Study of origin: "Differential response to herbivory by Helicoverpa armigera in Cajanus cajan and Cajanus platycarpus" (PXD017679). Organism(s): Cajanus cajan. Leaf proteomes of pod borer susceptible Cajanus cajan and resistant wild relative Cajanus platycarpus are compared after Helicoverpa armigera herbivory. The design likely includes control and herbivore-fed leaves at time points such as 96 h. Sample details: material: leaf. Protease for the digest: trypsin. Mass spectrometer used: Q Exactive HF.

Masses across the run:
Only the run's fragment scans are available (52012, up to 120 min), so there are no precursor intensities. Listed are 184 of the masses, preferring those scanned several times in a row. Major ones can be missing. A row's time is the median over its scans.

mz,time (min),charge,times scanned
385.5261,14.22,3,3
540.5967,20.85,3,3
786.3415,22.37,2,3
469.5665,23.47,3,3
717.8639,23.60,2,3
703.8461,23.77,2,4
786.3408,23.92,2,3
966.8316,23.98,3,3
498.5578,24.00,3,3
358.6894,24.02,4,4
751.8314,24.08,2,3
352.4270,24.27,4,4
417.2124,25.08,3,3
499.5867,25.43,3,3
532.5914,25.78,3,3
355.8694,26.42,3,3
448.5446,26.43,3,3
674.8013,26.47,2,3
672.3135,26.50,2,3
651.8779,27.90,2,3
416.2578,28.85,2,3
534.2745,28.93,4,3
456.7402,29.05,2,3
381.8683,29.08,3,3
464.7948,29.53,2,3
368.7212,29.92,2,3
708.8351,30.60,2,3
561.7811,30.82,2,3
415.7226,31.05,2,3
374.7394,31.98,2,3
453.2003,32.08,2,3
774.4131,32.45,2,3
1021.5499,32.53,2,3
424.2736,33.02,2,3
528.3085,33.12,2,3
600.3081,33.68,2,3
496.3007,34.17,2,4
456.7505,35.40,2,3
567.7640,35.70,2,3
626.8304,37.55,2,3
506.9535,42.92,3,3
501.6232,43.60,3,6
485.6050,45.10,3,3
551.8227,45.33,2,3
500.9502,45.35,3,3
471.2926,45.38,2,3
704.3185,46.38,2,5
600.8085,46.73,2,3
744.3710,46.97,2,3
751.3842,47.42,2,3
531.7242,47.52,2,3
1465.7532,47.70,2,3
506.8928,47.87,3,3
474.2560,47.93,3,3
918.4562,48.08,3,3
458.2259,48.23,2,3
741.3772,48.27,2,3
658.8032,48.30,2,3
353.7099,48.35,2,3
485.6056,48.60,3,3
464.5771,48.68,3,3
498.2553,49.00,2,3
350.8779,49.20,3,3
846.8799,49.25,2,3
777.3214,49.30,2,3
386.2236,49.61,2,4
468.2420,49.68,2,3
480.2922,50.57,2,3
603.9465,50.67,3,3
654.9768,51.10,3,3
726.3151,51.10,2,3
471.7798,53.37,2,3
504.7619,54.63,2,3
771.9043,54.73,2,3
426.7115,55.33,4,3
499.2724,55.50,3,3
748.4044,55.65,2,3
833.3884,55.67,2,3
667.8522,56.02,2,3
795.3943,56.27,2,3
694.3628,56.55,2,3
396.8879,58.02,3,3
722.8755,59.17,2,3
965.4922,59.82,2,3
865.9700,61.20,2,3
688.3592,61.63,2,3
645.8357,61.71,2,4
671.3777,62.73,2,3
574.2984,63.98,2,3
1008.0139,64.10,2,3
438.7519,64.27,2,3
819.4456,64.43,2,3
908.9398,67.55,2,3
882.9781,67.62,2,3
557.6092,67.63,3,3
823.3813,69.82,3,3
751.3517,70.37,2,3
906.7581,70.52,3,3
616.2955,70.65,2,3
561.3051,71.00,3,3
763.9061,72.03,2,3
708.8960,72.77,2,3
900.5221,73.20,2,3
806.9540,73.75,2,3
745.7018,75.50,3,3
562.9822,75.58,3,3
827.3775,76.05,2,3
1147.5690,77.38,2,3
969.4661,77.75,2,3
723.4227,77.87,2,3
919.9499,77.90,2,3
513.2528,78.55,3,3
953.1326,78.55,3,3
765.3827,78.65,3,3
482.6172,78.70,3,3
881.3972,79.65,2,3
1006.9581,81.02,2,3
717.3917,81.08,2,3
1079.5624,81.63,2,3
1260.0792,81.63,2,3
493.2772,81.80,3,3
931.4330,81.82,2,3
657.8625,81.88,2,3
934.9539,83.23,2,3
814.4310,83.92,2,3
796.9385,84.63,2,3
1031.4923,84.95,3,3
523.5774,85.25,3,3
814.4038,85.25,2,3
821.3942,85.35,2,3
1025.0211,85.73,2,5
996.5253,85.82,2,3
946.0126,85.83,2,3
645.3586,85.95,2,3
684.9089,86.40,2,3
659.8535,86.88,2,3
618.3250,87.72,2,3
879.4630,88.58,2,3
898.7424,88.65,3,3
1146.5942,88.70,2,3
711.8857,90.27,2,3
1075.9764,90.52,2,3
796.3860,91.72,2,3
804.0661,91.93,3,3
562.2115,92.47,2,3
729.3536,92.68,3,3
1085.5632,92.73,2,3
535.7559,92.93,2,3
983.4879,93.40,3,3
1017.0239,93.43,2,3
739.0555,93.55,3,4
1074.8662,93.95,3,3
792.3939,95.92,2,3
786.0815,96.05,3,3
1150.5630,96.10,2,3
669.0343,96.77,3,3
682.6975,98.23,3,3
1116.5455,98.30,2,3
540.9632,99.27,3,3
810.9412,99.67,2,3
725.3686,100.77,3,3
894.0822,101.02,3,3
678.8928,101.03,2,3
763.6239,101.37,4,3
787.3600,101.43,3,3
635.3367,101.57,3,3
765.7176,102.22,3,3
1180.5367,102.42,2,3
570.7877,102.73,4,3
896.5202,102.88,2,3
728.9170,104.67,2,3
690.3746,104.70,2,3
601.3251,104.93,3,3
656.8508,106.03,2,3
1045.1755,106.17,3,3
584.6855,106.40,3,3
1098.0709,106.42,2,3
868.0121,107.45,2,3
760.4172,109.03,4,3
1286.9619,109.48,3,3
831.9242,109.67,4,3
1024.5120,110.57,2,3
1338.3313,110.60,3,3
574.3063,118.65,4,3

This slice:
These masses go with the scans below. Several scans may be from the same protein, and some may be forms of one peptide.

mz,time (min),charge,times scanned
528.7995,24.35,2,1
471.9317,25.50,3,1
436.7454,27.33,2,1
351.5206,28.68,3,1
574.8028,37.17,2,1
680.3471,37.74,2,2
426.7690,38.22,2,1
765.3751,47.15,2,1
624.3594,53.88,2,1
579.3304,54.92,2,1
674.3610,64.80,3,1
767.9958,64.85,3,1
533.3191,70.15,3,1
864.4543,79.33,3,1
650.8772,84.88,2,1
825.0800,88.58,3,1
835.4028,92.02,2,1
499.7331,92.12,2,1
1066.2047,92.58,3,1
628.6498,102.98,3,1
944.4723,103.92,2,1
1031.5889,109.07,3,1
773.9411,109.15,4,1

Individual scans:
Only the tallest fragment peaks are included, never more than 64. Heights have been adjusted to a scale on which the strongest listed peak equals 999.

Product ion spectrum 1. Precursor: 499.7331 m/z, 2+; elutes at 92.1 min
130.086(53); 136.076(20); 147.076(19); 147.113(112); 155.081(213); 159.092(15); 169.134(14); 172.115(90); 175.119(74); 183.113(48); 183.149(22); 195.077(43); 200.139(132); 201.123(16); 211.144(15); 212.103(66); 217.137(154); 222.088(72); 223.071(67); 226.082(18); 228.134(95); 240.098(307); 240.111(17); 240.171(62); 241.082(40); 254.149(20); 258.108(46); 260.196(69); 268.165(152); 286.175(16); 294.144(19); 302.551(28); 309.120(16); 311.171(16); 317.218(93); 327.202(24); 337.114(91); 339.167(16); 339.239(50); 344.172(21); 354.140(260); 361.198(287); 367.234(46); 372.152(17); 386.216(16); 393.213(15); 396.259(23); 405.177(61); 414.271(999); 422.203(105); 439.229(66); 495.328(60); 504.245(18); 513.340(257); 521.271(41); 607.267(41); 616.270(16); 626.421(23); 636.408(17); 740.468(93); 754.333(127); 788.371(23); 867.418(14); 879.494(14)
Annotation:
ion	m/z
y1 +R	175.119
y2 +W	361.198
y4 +MD	607.267
y5 +F	754.333
y6 +L	867.418
y2-17	344.172
a2	217.137
immonium W	159.092
Peptide matches: {"MLFMDWR": "90%"}
From: lycopene beta-cyclase (KK1_032074, A0A151RUY9)

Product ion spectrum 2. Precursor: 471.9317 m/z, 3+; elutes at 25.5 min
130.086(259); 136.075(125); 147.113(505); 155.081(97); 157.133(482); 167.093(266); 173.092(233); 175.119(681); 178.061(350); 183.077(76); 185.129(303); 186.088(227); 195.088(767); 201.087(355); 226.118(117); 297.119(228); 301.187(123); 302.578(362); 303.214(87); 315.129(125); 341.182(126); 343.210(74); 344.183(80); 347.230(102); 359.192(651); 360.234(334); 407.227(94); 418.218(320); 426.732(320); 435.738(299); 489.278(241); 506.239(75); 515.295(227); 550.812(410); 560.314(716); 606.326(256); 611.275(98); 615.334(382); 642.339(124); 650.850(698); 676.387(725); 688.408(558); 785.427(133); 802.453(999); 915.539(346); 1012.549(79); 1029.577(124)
Annotation:
ion	m/z
y1 +R	175.119
y2 +K	303.214
y3 +G	360.234
y4 +E	489.278
y5 +A	560.314
y6 +K	688.408
y7 +N	802.453
y8 +L	915.539
y9 +N	1029.577
y9^2+	515.295
y10^2+ +A	550.812
y11^2+ +E	615.334
y12^2+ +A	650.850
b2 +IA	185.129
y3-17	343.210
y7-17	785.427
y9-17	1012.549
y11-18^2+	606.326
y12-17^2+	642.339
a2	157.133
int AE-28	173.092
int AE-18	183.077
int AN	186.088
int AE	201.087
int EAN-18	297.119
int EAN	315.129
Peptide matches: {"IAEANLNKAEGKR": "99%"}
From: ATP synthase epsilon chain, chloroplastic (atpE, A0A1D8DD73)

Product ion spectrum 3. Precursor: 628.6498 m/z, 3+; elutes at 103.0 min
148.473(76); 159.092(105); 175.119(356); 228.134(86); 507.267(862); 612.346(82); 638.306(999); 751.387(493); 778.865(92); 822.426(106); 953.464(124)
Annotation:
ion	m/z
y1 +R	175.119
y5	507.267
y6 +M	638.306
y7 +L	751.387
y8 +A	822.426
y9 +M	953.464
immonium W	159.092
Peptide matches: {"LKDQWLM[+15.9949]MALMGGFAR": "85%", "another sequence or form": "15%"}
From: ATP synthase epsilon chain, chloroplastic (atpE, A0A1D8DD73)

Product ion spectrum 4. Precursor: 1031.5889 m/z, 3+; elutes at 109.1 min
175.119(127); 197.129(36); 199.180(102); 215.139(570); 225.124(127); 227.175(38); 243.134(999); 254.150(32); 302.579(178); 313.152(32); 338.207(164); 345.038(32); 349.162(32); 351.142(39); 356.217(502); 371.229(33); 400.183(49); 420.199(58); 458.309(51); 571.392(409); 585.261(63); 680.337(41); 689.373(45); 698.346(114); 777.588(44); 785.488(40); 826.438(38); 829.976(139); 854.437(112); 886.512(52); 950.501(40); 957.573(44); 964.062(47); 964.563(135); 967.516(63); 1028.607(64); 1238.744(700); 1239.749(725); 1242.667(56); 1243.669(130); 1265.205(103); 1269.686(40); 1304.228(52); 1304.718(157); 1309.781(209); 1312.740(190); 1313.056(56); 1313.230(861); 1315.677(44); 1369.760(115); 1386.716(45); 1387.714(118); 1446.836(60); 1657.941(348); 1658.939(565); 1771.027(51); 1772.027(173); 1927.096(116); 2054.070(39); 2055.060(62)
Annotation:
ion	m/z
y1 +R	175.119
y4 +GIL	458.309
y5 +I	571.392
y7 +VD	785.488
y9 +TA	957.573
y10 +A	1028.607
y12 +PI	1238.744
y13 +A	1309.781
y14 +H	1446.836
y16 +PN	1657.941
y17 +L	1771.027
y19 +GV	1927.096
y19^2+	964.062
y26^2+	1312.740
b2 +EI	243.134
b3 +I	356.217
y26-17^2+	1304.228
b2-18	225.124
b3-18	338.207
b13-18	1304.718
b19-18^2+	967.516
a2	215.139
int II-28	199.180
int II	227.175
int PTN	313.152
int PNH	349.162
int PTNS	400.183
int PNHA	420.199
int PTNSGQ	585.261
y12 iso1	1239.749
y16 iso1	1658.939
Peptide matches: {"EIILPTNSGQIGVLPNHAPIATAVDIGILR": "99%"}
From: ATP synthase epsilon chain, chloroplastic (atpE, A0A1D8DD73)

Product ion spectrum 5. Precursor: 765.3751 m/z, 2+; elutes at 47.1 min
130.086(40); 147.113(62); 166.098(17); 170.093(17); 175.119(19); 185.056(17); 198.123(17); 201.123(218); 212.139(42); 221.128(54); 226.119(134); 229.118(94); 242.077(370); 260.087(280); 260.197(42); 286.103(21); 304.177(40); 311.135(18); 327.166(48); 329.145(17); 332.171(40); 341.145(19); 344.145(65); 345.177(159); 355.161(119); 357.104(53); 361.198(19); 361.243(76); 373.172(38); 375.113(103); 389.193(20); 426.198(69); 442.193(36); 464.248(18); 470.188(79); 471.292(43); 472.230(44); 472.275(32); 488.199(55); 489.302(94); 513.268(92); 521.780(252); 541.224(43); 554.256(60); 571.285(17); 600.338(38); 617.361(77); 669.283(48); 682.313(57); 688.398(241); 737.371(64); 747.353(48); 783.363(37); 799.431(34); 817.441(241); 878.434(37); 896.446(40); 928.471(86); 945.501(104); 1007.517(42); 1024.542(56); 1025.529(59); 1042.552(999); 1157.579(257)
Annotation:
ion	m/z
y1 +K	147.113
y2 +L	260.197
y3 +T	361.243
y4 +Q	489.302
y5 +Q	617.361
y6 +A	688.398
y7 +E	817.441
y8 +Q	945.501
y9 +P	1042.552
y9^2+	521.780
y10 +D	1157.579
b3 +GSD	260.087
b4 +I	373.172
b5 +D	488.199
y1-17	130.086
y4-18	471.292
y4-17	472.275
y5-17	600.338
y7-18	799.431
y8-17	928.471
y8-18^2+	464.248
y9-18	1024.542
y9-17	1025.529
y9-17^2+	513.268
b3-18	242.077
b4-18	355.161
b5-18	470.188
a4	345.177
int PQ-28	198.123
int DI-28	201.123
int PQ	226.119
int DI	229.118
int QEA-18	311.135
int QEA	329.145
int DPQ	341.145
int DID	344.145
int PQEA	426.198
int PQEAQ	554.256
int PQEAQQ	682.313
Peptide matches: {"GSDIDPQEAQQTLK": "99%"}
From: ATP synthase epsilon chain, chloroplastic (atpE, A0A1D8DD73)

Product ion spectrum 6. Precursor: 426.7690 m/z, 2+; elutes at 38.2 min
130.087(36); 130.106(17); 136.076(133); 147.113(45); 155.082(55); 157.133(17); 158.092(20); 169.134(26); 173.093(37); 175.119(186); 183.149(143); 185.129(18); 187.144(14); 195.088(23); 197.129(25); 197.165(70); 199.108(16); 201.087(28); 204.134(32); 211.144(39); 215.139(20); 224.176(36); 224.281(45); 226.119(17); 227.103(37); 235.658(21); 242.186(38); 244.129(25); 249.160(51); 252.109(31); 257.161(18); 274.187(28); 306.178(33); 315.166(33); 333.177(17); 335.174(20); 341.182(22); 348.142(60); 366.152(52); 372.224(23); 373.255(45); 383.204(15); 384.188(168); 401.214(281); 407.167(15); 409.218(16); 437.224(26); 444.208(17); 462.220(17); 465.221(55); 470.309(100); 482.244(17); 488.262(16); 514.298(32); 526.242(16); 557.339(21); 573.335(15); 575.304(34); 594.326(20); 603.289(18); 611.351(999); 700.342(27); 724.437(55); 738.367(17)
Annotation:
ion	m/z
y1 +R	175.119
y3 +PE	401.214
y4 +I	514.298
y5 +P	611.351
y5^2+	306.178
y6 +I	724.437
b2 +KI	242.186
y1-17	158.092
y3-18	383.204
y3-17	384.188
y5-17	594.326
b2-18	224.176
int IP-28	183.149
int PE-28	199.108
int IP	211.144
int PE	227.103
Peptide matches: {"KIPIPER": "95%"}
From: protein-synthesizing GTPase (KK1_029165, A0A151S2U9)

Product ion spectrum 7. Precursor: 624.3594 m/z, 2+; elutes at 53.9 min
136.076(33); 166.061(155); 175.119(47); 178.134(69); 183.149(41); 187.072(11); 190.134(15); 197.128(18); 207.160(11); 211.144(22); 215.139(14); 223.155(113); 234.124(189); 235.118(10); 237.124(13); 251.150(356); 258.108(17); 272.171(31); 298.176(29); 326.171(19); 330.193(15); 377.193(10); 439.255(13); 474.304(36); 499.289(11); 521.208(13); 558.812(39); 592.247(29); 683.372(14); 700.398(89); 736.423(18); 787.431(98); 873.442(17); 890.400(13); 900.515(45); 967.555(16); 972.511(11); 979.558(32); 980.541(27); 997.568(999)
Annotation:
ion	m/z
y1 +R	175.119
y4 +VIS	474.304
y6 +PE	700.398
y7 +S	787.431
y8 +L	900.515
y9 +P	997.568
y9^2+	499.289
b2 +LH	251.150
y6-17	683.372
y9-18	979.558
y9-17	980.541
y10-18^2+	558.812
b3-18	330.193
a2	223.155
int PL-28	183.149
int PL	211.144
int HP	235.118
int PLS	298.176
int PEV	326.171
int PEVI	439.255
Peptide matches: {"LHPLSPEVISR": "99%"}
From: protein-synthesizing GTPase (KK1_029165, A0A151S2U9)

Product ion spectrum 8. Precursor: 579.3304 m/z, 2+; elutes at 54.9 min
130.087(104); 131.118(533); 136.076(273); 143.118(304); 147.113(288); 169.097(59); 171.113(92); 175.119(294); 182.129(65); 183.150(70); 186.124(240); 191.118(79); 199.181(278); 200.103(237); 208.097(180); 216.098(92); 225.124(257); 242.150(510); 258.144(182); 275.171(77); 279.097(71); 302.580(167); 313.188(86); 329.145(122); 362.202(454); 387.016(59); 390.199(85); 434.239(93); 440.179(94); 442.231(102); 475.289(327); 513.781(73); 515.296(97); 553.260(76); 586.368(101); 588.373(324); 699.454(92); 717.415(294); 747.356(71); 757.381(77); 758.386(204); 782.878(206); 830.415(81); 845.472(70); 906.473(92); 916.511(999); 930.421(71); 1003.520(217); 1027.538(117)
Annotation: none
Peptide matches: unidentified

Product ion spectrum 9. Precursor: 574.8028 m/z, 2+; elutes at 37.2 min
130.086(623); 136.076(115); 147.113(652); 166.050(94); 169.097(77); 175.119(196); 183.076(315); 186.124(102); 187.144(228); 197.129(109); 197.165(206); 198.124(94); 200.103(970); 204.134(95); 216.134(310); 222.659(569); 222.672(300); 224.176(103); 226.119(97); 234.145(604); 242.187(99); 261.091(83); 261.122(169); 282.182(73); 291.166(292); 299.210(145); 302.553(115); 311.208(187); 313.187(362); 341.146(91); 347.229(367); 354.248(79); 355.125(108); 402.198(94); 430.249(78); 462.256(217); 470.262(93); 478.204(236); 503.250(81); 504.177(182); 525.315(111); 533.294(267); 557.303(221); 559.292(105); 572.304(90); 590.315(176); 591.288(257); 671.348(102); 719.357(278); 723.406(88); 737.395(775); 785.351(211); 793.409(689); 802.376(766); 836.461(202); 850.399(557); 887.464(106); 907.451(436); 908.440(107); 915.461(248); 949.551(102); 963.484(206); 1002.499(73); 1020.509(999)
Annotation:
ion	m/z
y1 +K	147.113
y2 +S	234.145
y3 +L	347.229
y4 +D	462.256
y5 +Q	590.315
y6 +E	719.357
y7 +M	850.399
y8 +L	963.484
y9 +G	1020.509
b2 +KG	186.124
b3 +L	299.210
b4 +M	430.249
b5 +E	559.292
b7 +QD	802.376
b8 +L	915.461
b9 +S	1002.499
y1-17	130.086
y2-18	216.134
y5-18	572.304
b2-17	169.097
b3-17	282.182
b7-17	785.351
a8	887.464
int ME	261.091
int MEQD	504.177
Peptide matches: {"KGLMEQDLSK": "99%"}
From: protein-synthesizing GTPase (KK1_029165, A0A151S2U9)
Probably co-isolated: KLNPYLESGK, 2+, precursor 574.82. Ions: y2 204.134, b2 242.187, y3 291.166, y5 533.294, y7 793.409, y8 907.451

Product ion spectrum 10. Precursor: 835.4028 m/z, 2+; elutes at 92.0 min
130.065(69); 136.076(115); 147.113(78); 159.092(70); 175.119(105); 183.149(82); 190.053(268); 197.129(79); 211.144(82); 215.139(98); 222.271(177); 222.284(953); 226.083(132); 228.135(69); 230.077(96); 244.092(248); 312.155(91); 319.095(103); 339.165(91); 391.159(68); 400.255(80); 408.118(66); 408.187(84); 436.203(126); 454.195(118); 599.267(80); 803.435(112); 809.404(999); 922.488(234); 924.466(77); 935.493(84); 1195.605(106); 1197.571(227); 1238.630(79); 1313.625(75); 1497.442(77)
Annotation:
ion	m/z
y1 +K	147.113
y4 +DSS	436.203
y5 +Y	599.267
y7 +PL	809.404
y8 +L	922.488
y11 +DFE	1313.625
b2 +EN	244.092
b2-18	226.083
b3-18	339.165
b4-18	454.195
int LP-28	183.149
int LP	211.144
int NL	228.135
immonium Y	136.076
Peptide matches: {"ENLDFELPLYDSSK": "99%"}
From: lycopene beta-cyclase (KK1_032074, A0A151RUY9)

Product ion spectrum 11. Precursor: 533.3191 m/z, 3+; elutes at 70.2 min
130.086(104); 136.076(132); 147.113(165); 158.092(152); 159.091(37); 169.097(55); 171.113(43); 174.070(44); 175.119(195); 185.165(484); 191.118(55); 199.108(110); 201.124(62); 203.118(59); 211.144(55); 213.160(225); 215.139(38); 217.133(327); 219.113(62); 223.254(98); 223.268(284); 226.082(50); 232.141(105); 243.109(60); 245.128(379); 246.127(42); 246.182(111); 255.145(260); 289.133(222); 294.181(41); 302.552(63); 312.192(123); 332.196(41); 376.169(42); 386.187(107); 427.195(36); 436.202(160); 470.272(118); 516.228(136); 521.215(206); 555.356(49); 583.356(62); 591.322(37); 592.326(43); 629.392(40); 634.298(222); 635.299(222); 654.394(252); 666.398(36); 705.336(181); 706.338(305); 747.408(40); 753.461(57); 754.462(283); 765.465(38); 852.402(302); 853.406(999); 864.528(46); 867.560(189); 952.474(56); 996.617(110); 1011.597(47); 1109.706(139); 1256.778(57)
Annotation:
ion	m/z
y1 +K	147.113
y2 +V	246.182
y9	996.617
y10 +I	1109.706
y10^2+	555.356
y11 +F	1256.778
y1-17	130.086
Peptide matches: {"VNQFIEVRPGIVVK": "90%"}
From: protein-synthesizing GTPase (KK1_029165, A0A151S2U9)
Probably co-isolated: LVFAIC[+57.0215]EGR, 2+, precursor 532.78. Ions: y1 175.119, b2 213.160, y2 232.141, y4 521.215, y5 634.298, y6 705.336, y7 852.402

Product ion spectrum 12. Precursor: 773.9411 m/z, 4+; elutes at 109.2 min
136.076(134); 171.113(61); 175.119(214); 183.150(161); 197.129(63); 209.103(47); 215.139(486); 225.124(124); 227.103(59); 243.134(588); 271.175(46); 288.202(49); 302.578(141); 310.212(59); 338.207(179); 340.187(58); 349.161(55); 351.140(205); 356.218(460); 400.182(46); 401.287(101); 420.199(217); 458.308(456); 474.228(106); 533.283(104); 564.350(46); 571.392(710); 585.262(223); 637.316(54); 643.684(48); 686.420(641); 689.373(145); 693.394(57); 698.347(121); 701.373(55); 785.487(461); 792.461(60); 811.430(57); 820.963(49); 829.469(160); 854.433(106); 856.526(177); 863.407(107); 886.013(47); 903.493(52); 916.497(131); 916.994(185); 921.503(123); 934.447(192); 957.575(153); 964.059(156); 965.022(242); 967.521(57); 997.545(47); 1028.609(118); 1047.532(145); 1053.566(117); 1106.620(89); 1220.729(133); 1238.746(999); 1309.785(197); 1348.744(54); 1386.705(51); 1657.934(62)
The same neutral mass as scan 4, in a different charge state and at about the same time. Recurring here: scan 4's y5, y7, y9, y10, y12, y13, y16 and y19^2+.
Annotation:
ion	m/z
y1 +R	175.119
y2 +L	288.202
y3 +I	401.287
y4 +G	458.308
y5 +I	571.392
y6 +D	686.420
y7 +V	785.487
y8 +A	856.526
y9 +T	957.575
y10 +A	1028.609
y12 +PI	1238.746
y13 +A	1309.785
y16 +PNH	1657.934
y16^2+	829.469
y17^2+ +L	886.013
y19^2+ +GV	964.059
b2 +EI	243.134
b3 +I	356.218
b10	1053.566
y2-17	271.175
y12-18	1220.729
y16-17^2+	820.963
b2-18	225.124
b3-18	338.207
b19-18^2+	967.521
a2	215.139
int IG	171.113
int HA	209.103
int VLP	310.212
int PNH	349.161
int PTNS	400.182
int PNHA	420.199
int PTNSGQ	585.262
Peptide matches: {"EIILPTNSGQIGVLPNHAPIATAVDIGILR": "99%"}
From: ATP synthase epsilon chain, chloroplastic (atpE, A0A1D8DD73)

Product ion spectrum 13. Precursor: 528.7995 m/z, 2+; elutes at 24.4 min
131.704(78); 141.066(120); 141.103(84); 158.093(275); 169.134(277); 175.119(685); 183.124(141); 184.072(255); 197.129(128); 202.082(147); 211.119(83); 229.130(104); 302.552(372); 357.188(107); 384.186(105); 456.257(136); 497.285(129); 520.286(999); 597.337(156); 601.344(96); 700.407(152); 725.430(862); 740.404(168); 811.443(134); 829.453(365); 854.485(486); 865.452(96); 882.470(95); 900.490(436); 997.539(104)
Annotation:
ion	m/z
y1 +R	175.119
y6	601.344
y7 +V	700.407
y8 +E	829.453
y9 +A	900.490
b3 +RAE	357.188
b4 +V	456.257
b7 +LGN	740.404
b8 +A	811.443
y1-17	158.093
y2-17	229.130
b2-17	211.119
b9-17	865.452
precursor-17^2+	520.286
Peptide matches: {"RAEVLGNAAR": "99%"}
From: Myosin-J heavy chain (KK1_003845, A0A151SRY1)

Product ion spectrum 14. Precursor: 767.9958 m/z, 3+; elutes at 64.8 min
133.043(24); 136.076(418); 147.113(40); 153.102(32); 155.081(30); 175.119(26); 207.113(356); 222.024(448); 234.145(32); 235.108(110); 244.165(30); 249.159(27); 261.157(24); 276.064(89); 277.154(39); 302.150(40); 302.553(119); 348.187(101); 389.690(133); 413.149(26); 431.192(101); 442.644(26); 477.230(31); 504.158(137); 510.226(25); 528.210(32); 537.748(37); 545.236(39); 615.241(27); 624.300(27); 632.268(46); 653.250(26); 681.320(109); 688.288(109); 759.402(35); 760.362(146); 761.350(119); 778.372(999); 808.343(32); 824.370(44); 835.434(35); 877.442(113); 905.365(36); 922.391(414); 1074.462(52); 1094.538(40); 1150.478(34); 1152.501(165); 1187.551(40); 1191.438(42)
Annotation:
ion	m/z
y1 +K	147.113
y2 +S	234.145
y3 +N	348.187
y4 +E	477.230
y5 +F	624.300
y6 +G	681.320
y7 +P	778.372
y7^2+	389.690
y8 +V	877.442
y10 +C[+57.0215]D	1152.501
b2 +AY	235.108
b8	808.343
b9 +N	922.391
b10^2+ +P	510.226
b11 +M	1150.478
y7-18	760.362
y7-17	761.350
b9-17	905.365
a2	207.113
int PG	155.081
int C[+57.0215]D	276.064
int PGF	302.150
int PGFE	431.192
int PMC[+57.0215]D	504.158
int PGFEN	545.236
int PGFENS	632.268
immonium C(cam)	133.043
immonium Y	136.076
Peptide matches: {"AYGSGKEDNPMC[+57.0215]DVPGFENSK": "99%"}
From: protein-synthesizing GTPase (KK1_029165, A0A151S2U9)

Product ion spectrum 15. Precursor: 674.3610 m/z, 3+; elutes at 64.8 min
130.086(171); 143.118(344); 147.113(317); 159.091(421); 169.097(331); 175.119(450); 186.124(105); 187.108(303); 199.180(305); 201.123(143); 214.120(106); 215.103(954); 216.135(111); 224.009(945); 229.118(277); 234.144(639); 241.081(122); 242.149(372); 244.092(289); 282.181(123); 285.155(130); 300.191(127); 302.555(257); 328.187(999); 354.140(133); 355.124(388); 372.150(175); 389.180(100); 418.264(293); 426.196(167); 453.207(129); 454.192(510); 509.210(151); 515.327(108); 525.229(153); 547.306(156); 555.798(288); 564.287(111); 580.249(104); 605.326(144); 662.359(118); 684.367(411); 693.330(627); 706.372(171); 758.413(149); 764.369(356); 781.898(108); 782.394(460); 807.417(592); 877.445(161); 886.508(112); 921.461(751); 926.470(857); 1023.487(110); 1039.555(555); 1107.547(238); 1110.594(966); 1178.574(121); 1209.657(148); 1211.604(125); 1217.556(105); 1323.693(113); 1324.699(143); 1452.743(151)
Annotation:
ion	m/z
y1 +K	147.113
y2 +S	234.144
y4 +AI	418.264
y5 +E	547.306
y6 +H	684.367
y8 +NQ	926.470
y9 +I	1039.555
y10 +A	1110.594
y10^2+	555.798
y11^2+ +V	605.326
y12 +N	1323.693
y12^2+	662.359
y13 +E	1452.743
b2 +VD	215.103
b3 +L	328.187
b11	1209.657
y1-17	130.086
y2-18	216.135
y4-17^2+	201.123
y14-18^2+	781.898
y14-17^2+	782.394
a2	187.108
a3	300.191
int NV-28	186.124
int NV	214.120
int DL	229.118
int IQ	242.149
int EN	244.092
int NVA	285.155
int QEN-18	354.140
int QEN	372.150
int NQHE	509.210
y12 iso1	1324.699
Peptide matches: {"VDLIQENVAINQHEAISK": "99%"}
From: protein-synthesizing GTPase (KK1_029165, A0A151S2U9)

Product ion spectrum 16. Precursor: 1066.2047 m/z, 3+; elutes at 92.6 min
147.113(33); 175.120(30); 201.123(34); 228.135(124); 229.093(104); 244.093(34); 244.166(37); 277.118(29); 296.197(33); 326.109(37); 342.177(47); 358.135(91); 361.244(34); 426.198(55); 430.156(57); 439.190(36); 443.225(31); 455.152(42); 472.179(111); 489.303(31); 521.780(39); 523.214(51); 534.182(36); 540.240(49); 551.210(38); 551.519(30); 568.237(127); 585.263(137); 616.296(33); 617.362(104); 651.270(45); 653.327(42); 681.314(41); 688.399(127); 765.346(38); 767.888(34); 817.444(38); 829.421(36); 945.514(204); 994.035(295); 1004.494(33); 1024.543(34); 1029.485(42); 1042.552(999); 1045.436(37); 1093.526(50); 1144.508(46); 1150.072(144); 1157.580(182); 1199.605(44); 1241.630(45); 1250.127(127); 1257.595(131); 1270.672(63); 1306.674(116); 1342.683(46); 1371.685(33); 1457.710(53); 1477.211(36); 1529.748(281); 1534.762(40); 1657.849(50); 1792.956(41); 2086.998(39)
Against scan 5, this peptide measures about 1666.86 Da heavier. The peaks in common include scan 5's y3, y4, y5, y6, y7, y9, y9^2+ and y10.
Annotation:
ion	m/z
y1 +K	147.113
y3 +TL	361.244
y4 +Q	489.303
y5 +Q	617.362
y6 +A	688.399
y7 +E	817.444
y9 +PQ	1042.552
y9^2+	521.780
y10 +D	1157.580
y11 +I	1270.672
y14 +GSD	1529.748
y15 +K	1657.849
y15^2+	829.421
y19	2086.998
y20^2+ +V	1093.526
y21^2+ +L	1150.072
y22^2+ +V	1199.605
y23^2+ +T	1250.127
y24^2+ +I	1306.674
b2 +IN	228.135
b3 +N	342.177
b5 +NE	585.263
y9-18	1024.543
y23-17^2+	1241.630
b4-17	439.190
b5-17	568.237
b6-17	681.314
int TV	201.123
int NN	229.093
int NE	244.093
int NNE	358.135
int PQEA	426.198
int NDAE	430.156
int NNNE	472.179
Peptide matches: {"INNNEITVLVNDAEKGSDIDPQEAQQTLK": "99%"}
From: ATP synthase epsilon chain, chloroplastic (atpE, A0A1D8DD73)

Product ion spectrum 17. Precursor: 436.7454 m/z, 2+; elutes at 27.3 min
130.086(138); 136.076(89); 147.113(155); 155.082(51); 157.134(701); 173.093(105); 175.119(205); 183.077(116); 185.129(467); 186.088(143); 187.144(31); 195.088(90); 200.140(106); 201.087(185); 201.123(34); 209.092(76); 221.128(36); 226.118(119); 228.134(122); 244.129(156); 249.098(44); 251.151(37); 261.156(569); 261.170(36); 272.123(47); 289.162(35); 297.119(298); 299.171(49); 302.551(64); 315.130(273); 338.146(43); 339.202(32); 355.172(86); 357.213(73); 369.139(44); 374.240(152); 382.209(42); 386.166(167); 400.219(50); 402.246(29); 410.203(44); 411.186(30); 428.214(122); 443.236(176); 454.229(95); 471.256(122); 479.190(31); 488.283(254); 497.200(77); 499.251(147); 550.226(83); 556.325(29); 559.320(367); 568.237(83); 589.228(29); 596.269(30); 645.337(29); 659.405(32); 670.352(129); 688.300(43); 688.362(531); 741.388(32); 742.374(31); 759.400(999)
Relative to scan 2, this peptide measures about 541.30 Da lighter. The peaks in common include scan 2's b2. Shifted by that mass: scan 2's y6 to 147.113 (y1 here), y7 to 261.156 (y2 here), y8 to 374.240 (y3 here), y9 to 488.283 (y4 here).
Annotation:
ion	m/z
y1 +K	147.113
y2 +N	261.156
y3 +L	374.240
y4 +N	488.283
y5 +A	559.320
y6 +E	688.362
y7 +A	759.400
b2 +IA	185.129
b5 +EAN	499.251
y1-17	130.086
y2-17	244.129
y3-17	357.213
y4-17	471.256
y6-18	670.352
y7-18	741.388
y7-17	742.374
a2	157.134
int AE-28	173.093
int AE-18	183.077
int AN	186.088
int NL-28	200.140
int AE	201.087
int NL	228.134
int AEA	272.123
int EAN-18	297.119
int ANL	299.171
int EAN	315.130
int AEAN	386.166
int EANL	428.214
Peptide matches: {"IAEANLNK": "99%"}
From: ATP synthase epsilon chain, chloroplastic (atpE, A0A1D8DD73)

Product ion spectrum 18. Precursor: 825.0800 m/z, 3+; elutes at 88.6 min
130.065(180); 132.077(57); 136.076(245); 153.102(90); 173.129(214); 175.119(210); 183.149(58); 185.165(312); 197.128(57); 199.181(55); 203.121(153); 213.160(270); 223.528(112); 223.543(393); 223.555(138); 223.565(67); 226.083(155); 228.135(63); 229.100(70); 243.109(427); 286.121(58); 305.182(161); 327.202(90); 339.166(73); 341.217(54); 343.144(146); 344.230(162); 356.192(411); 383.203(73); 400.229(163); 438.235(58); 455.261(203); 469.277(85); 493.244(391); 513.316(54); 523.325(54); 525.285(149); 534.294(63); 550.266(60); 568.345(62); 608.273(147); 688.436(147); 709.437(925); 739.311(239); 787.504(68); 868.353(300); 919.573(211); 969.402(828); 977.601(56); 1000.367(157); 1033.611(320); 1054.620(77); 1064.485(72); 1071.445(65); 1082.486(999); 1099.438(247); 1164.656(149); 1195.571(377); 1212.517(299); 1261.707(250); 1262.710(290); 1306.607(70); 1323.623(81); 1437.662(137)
Annotation:
ion	m/z
y1 +R	175.119
y3 +PQ	400.229
y4 +L	513.316
y6 +PV	709.437
y8 +PL	919.573
y10 +GG	1033.611
y11 +M	1164.656
y12 +P	1261.707
b8	1000.367
b9 +V	1099.438
b10 +I	1212.517
y3-17	383.203
a2	173.129
a9	1071.445
int PMG	286.121
int PMGG	343.144
y12 iso1	1262.710
Peptide matches: {"SIEEDEHC[+57.0215]VIPMGGPLPVLPQR": "90%"}
From: lycopene beta-cyclase (KK1_032074, A0A151RUY9)
Probably co-isolated: VLNQLLTEMDGMSAK, 2+, precursor 825.42. Ions: b2 213.160, y3 305.182, b3 327.202, b4 455.261, y5 493.244, b5 568.345, y6 608.273, y7 739.311, y8 868.353, y9 969.402, y10 1082.486, y11 1195.571, y12 1323.623

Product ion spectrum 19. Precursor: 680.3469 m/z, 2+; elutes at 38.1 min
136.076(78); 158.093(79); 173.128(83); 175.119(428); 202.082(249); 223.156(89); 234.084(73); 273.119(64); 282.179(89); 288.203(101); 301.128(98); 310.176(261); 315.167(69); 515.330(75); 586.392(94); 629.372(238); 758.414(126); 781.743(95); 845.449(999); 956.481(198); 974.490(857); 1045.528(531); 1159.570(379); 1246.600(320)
Annotation:
ion	m/z
y1 +R	175.119
y2 +L	288.203
y4 +QV	515.330
y5 +N	629.372
y6 +E	758.414
y7 +S	845.449
y8 +E	974.490
y9 +A	1045.528
y10 +N	1159.570
y11 +S	1246.600
b3 +ISN	315.167
y1-17	158.093
y8-18	956.481
a2	173.128
int SN	202.082
int SNA	273.119
Peptide matches: {"ISNAESENQVLR": "99%"}
From: Myosin-J heavy chain (KK1_003845, A0A151SRY1)

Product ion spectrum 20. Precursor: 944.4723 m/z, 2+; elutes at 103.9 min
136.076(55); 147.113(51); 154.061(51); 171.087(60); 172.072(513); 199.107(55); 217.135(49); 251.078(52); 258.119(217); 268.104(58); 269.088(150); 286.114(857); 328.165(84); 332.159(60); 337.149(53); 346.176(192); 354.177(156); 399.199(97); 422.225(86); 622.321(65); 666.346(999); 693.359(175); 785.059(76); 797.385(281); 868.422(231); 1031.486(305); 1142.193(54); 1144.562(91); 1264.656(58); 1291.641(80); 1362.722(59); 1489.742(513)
Annotation:
ion	m/z
y1 +K	147.113
y4 +SST	422.225
y6 +PF	666.346
y7 +M	797.385
y8 +A	868.422
y9 +Y	1031.486
y10 +L	1144.562
y11 +F	1291.641
y13 +PT	1489.742
b2 +NG	172.072
b3 +N	286.114
b4 +I	399.199
b2-18	154.061
b3-18	268.104
b3-17	269.088
a3	258.119
int PT	199.107
int PTF-18	328.165
int PFS	332.159
int PTF	346.176
int PTFLY	622.321
int PTFLYA	693.359
immonium Y	136.076
Peptide matches: {"NGNIPTFLYAMPFSSTK": "99%"}
From: lycopene beta-cyclase (KK1_032074, A0A151RUY9)

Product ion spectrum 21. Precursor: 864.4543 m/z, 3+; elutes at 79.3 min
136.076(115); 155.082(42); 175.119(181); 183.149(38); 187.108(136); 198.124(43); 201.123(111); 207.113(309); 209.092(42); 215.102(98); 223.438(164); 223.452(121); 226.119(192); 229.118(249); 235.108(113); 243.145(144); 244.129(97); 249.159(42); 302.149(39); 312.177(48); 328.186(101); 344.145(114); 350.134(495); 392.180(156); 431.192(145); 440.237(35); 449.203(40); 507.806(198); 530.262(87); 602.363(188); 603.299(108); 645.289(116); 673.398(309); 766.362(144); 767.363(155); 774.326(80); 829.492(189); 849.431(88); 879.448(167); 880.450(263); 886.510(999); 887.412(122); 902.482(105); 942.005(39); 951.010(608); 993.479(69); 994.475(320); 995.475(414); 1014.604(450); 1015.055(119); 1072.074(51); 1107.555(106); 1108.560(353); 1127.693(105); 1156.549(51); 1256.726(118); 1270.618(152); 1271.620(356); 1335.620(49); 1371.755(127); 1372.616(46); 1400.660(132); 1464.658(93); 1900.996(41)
Annotation:
ion	m/z
y1 +R	175.119
y6	602.363
y7 +A	673.398
y9 +GV	829.492
y10 +G	886.510
y11 +K	1014.604
y11^2+	507.806
y12 +I	1127.693
y13 +E	1256.726
y14 +D	1371.755
y18^2+	902.482
y19 +P	1900.996
y19^2+	951.010
y20^2+ +K	1015.055
y21^2+ +N	1072.074
b2 +SF	235.108
b3 +D	350.134
b4 +V	449.203
b12	1335.620
b13 +E	1464.658
y19-18^2+	942.005
b4-18	431.192
a2	207.113
int PG	155.082
int DV-28	187.108
int SI	201.123
int DV	215.102
int EV	229.118
int NK	243.145
int PGF	302.149
int EVD	344.145
int PGFEV	530.262
int PGFEVD	645.289
Peptide matches: {"SFDVNKPGFEVDEIKGGVAGGSILR": "99%"}
From: protein-synthesizing GTPase (KK1_029165, A0A151S2U9)

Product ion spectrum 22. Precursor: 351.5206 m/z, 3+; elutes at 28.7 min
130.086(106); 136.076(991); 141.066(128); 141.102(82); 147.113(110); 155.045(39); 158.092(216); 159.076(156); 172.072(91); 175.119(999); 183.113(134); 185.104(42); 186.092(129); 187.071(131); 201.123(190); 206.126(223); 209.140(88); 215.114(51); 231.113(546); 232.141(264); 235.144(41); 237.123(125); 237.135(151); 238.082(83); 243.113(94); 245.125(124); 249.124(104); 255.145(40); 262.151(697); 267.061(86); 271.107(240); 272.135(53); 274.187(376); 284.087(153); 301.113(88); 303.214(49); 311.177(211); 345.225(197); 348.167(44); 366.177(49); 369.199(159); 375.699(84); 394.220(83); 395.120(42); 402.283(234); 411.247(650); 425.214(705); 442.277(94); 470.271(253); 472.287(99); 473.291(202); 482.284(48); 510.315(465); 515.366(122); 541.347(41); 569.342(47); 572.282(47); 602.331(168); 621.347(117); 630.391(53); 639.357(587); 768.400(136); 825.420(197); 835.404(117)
Annotation:
ion	m/z
y1 +R	175.119
y2 +V	274.187
y3 +H	411.247
y3^2+	206.126
y4 +V	510.315
y5 +E	639.357
y6 +E	768.400
y7 +G	825.420
y1-17	158.092
y3-17	394.220
y5-18	621.347
y5-18^2+	311.177
y6-18^2+	375.699
int NGE	301.113
int EVH-18	348.167
int EVH	366.177
Peptide matches: {"INGEEVHVR": "99%"}
From: Myosin-J heavy chain (KK1_003845, A0A151SRY1)

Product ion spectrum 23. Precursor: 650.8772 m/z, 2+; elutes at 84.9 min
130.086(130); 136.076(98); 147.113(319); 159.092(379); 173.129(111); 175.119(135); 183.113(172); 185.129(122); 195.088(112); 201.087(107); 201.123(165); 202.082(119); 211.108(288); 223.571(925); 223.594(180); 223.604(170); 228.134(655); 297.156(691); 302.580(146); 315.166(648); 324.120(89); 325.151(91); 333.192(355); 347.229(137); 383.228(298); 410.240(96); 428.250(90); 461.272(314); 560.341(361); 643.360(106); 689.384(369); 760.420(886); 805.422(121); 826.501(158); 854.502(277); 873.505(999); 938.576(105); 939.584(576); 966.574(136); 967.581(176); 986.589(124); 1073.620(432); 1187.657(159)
Annotation:
ion	m/z
y1 +K	147.113
y3 +SL	347.229
y4 +N	461.272
y5 +V	560.341
y6 +E	689.384
y7 +A	760.420
y8 +L	873.505
y9 +L	986.589
y10 +S	1073.620
y11 +N	1187.657
b2 +IN	228.134
b3 +S	315.166
b4 +L	428.250
y1-17	130.086
b2-17	211.108
b3-18	297.156
b4-18	410.240
int SL-28	173.129
int SL-18	183.113
int LA	185.129
int AE	201.087
int SL	201.123
int NS	202.082
Peptide matches: {"INSLLAEVNSLK": "99%"}
From: Myosin-J heavy chain (KK1_003845, A0A151SRY1)

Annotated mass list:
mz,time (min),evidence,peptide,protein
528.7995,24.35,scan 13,RAEVLGNAAR,Myosin-J heavy chain (A0A151SRY1)
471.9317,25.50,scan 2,IAEANLNKAEGKR,atpE
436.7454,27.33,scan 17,IAEANLNK,atpE
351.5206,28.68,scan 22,INGEEVHVR,Myosin-J heavy chain (A0A151SRY1)
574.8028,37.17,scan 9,KGLMEQDLSK,protein-synthesizing GTPase (A0A151S2U9)
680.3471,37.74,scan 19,ISNAESENQVLR,Myosin-J heavy chain (A0A151SRY1)
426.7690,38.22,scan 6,KIPIPER,protein-synthesizing GTPase (A0A151S2U9)
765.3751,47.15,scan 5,GSDIDPQEAQQTLK,atpE
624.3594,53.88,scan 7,LHPLSPEVISR,protein-synthesizing GTPase (A0A151S2U9)
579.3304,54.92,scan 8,not assigned,-
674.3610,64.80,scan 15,VDLIQENVAINQHEAISK,protein-synthesizing GTPase (A0A151S2U9)
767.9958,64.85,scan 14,AYGSGKEDNPMC[+57.0215]DVPGFENSK,protein-synthesizing GTPase (A0A151S2U9)
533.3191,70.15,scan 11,VNQFIEVRPGIVVK,protein-synthesizing GTPase (A0A151S2U9)
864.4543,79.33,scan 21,SFDVNKPGFEVDEIKGGVAGGSILR,protein-synthesizing GTPase (A0A151S2U9)
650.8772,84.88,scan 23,INSLLAEVNSLK,Myosin-J heavy chain (A0A151SRY1)
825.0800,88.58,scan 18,SIEEDEHC[+57.0215]VIPMGGPLPVLPQR,lycopene beta-cyclase (A0A151RUY9)
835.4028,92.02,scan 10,ENLDFELPLYDSSK,lycopene beta-cyclase (A0A151RUY9)
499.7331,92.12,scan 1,MLFMDWR,lycopene beta-cyclase (A0A151RUY9)
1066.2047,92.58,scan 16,INNNEITVLVNDAEKGSDIDPQEAQQTLK,atpE
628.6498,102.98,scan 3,LKDQWLM[+15.9949]MALMGGFAR,atpE
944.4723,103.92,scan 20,NGNIPTFLYAMPFSSTK,lycopene beta-cyclase (A0A151RUY9)
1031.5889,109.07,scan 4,EIILPTNSGQIGVLPNHAPIATAVDIGILR,atpE
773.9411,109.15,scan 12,EIILPTNSGQIGVLPNHAPIATAVDIGILR,atpE

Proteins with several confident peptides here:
- Scans 1, 10, 18 and 20: 4 peptides of lycopene beta-cyclase (KK1_032074, A0A151RUY9). These scans cover residues 71-84, 261-267, 281-297 and 333-354 of its 504 residues.
- Scans 2, 3, 4, 5, 12, 16 and 17: 6 peptides of ATP synthase epsilon chain, chloroplastic (atpE, A0A1D8DD73). These scans cover residues 24-53 and 56-113 of its 136 residues.
- Scans 6, 7, 9, 11, 14, 15 and 21: 7 peptides of protein-synthesizing GTPase (KK1_029165, A0A151S2U9). These scans cover residues 4-13, 19-29, 95-115, 184-201, 234-240, 253-277 and 282-295 of its 466 residues.
- Scans 13, 19, 22 and 23: 4 peptides of Myosin-J heavy chain (KK1_003845, A0A151SRY1). These scans cover residues 27-35, 696-705, 940-951 and 1003-1014 of its 1506 residues.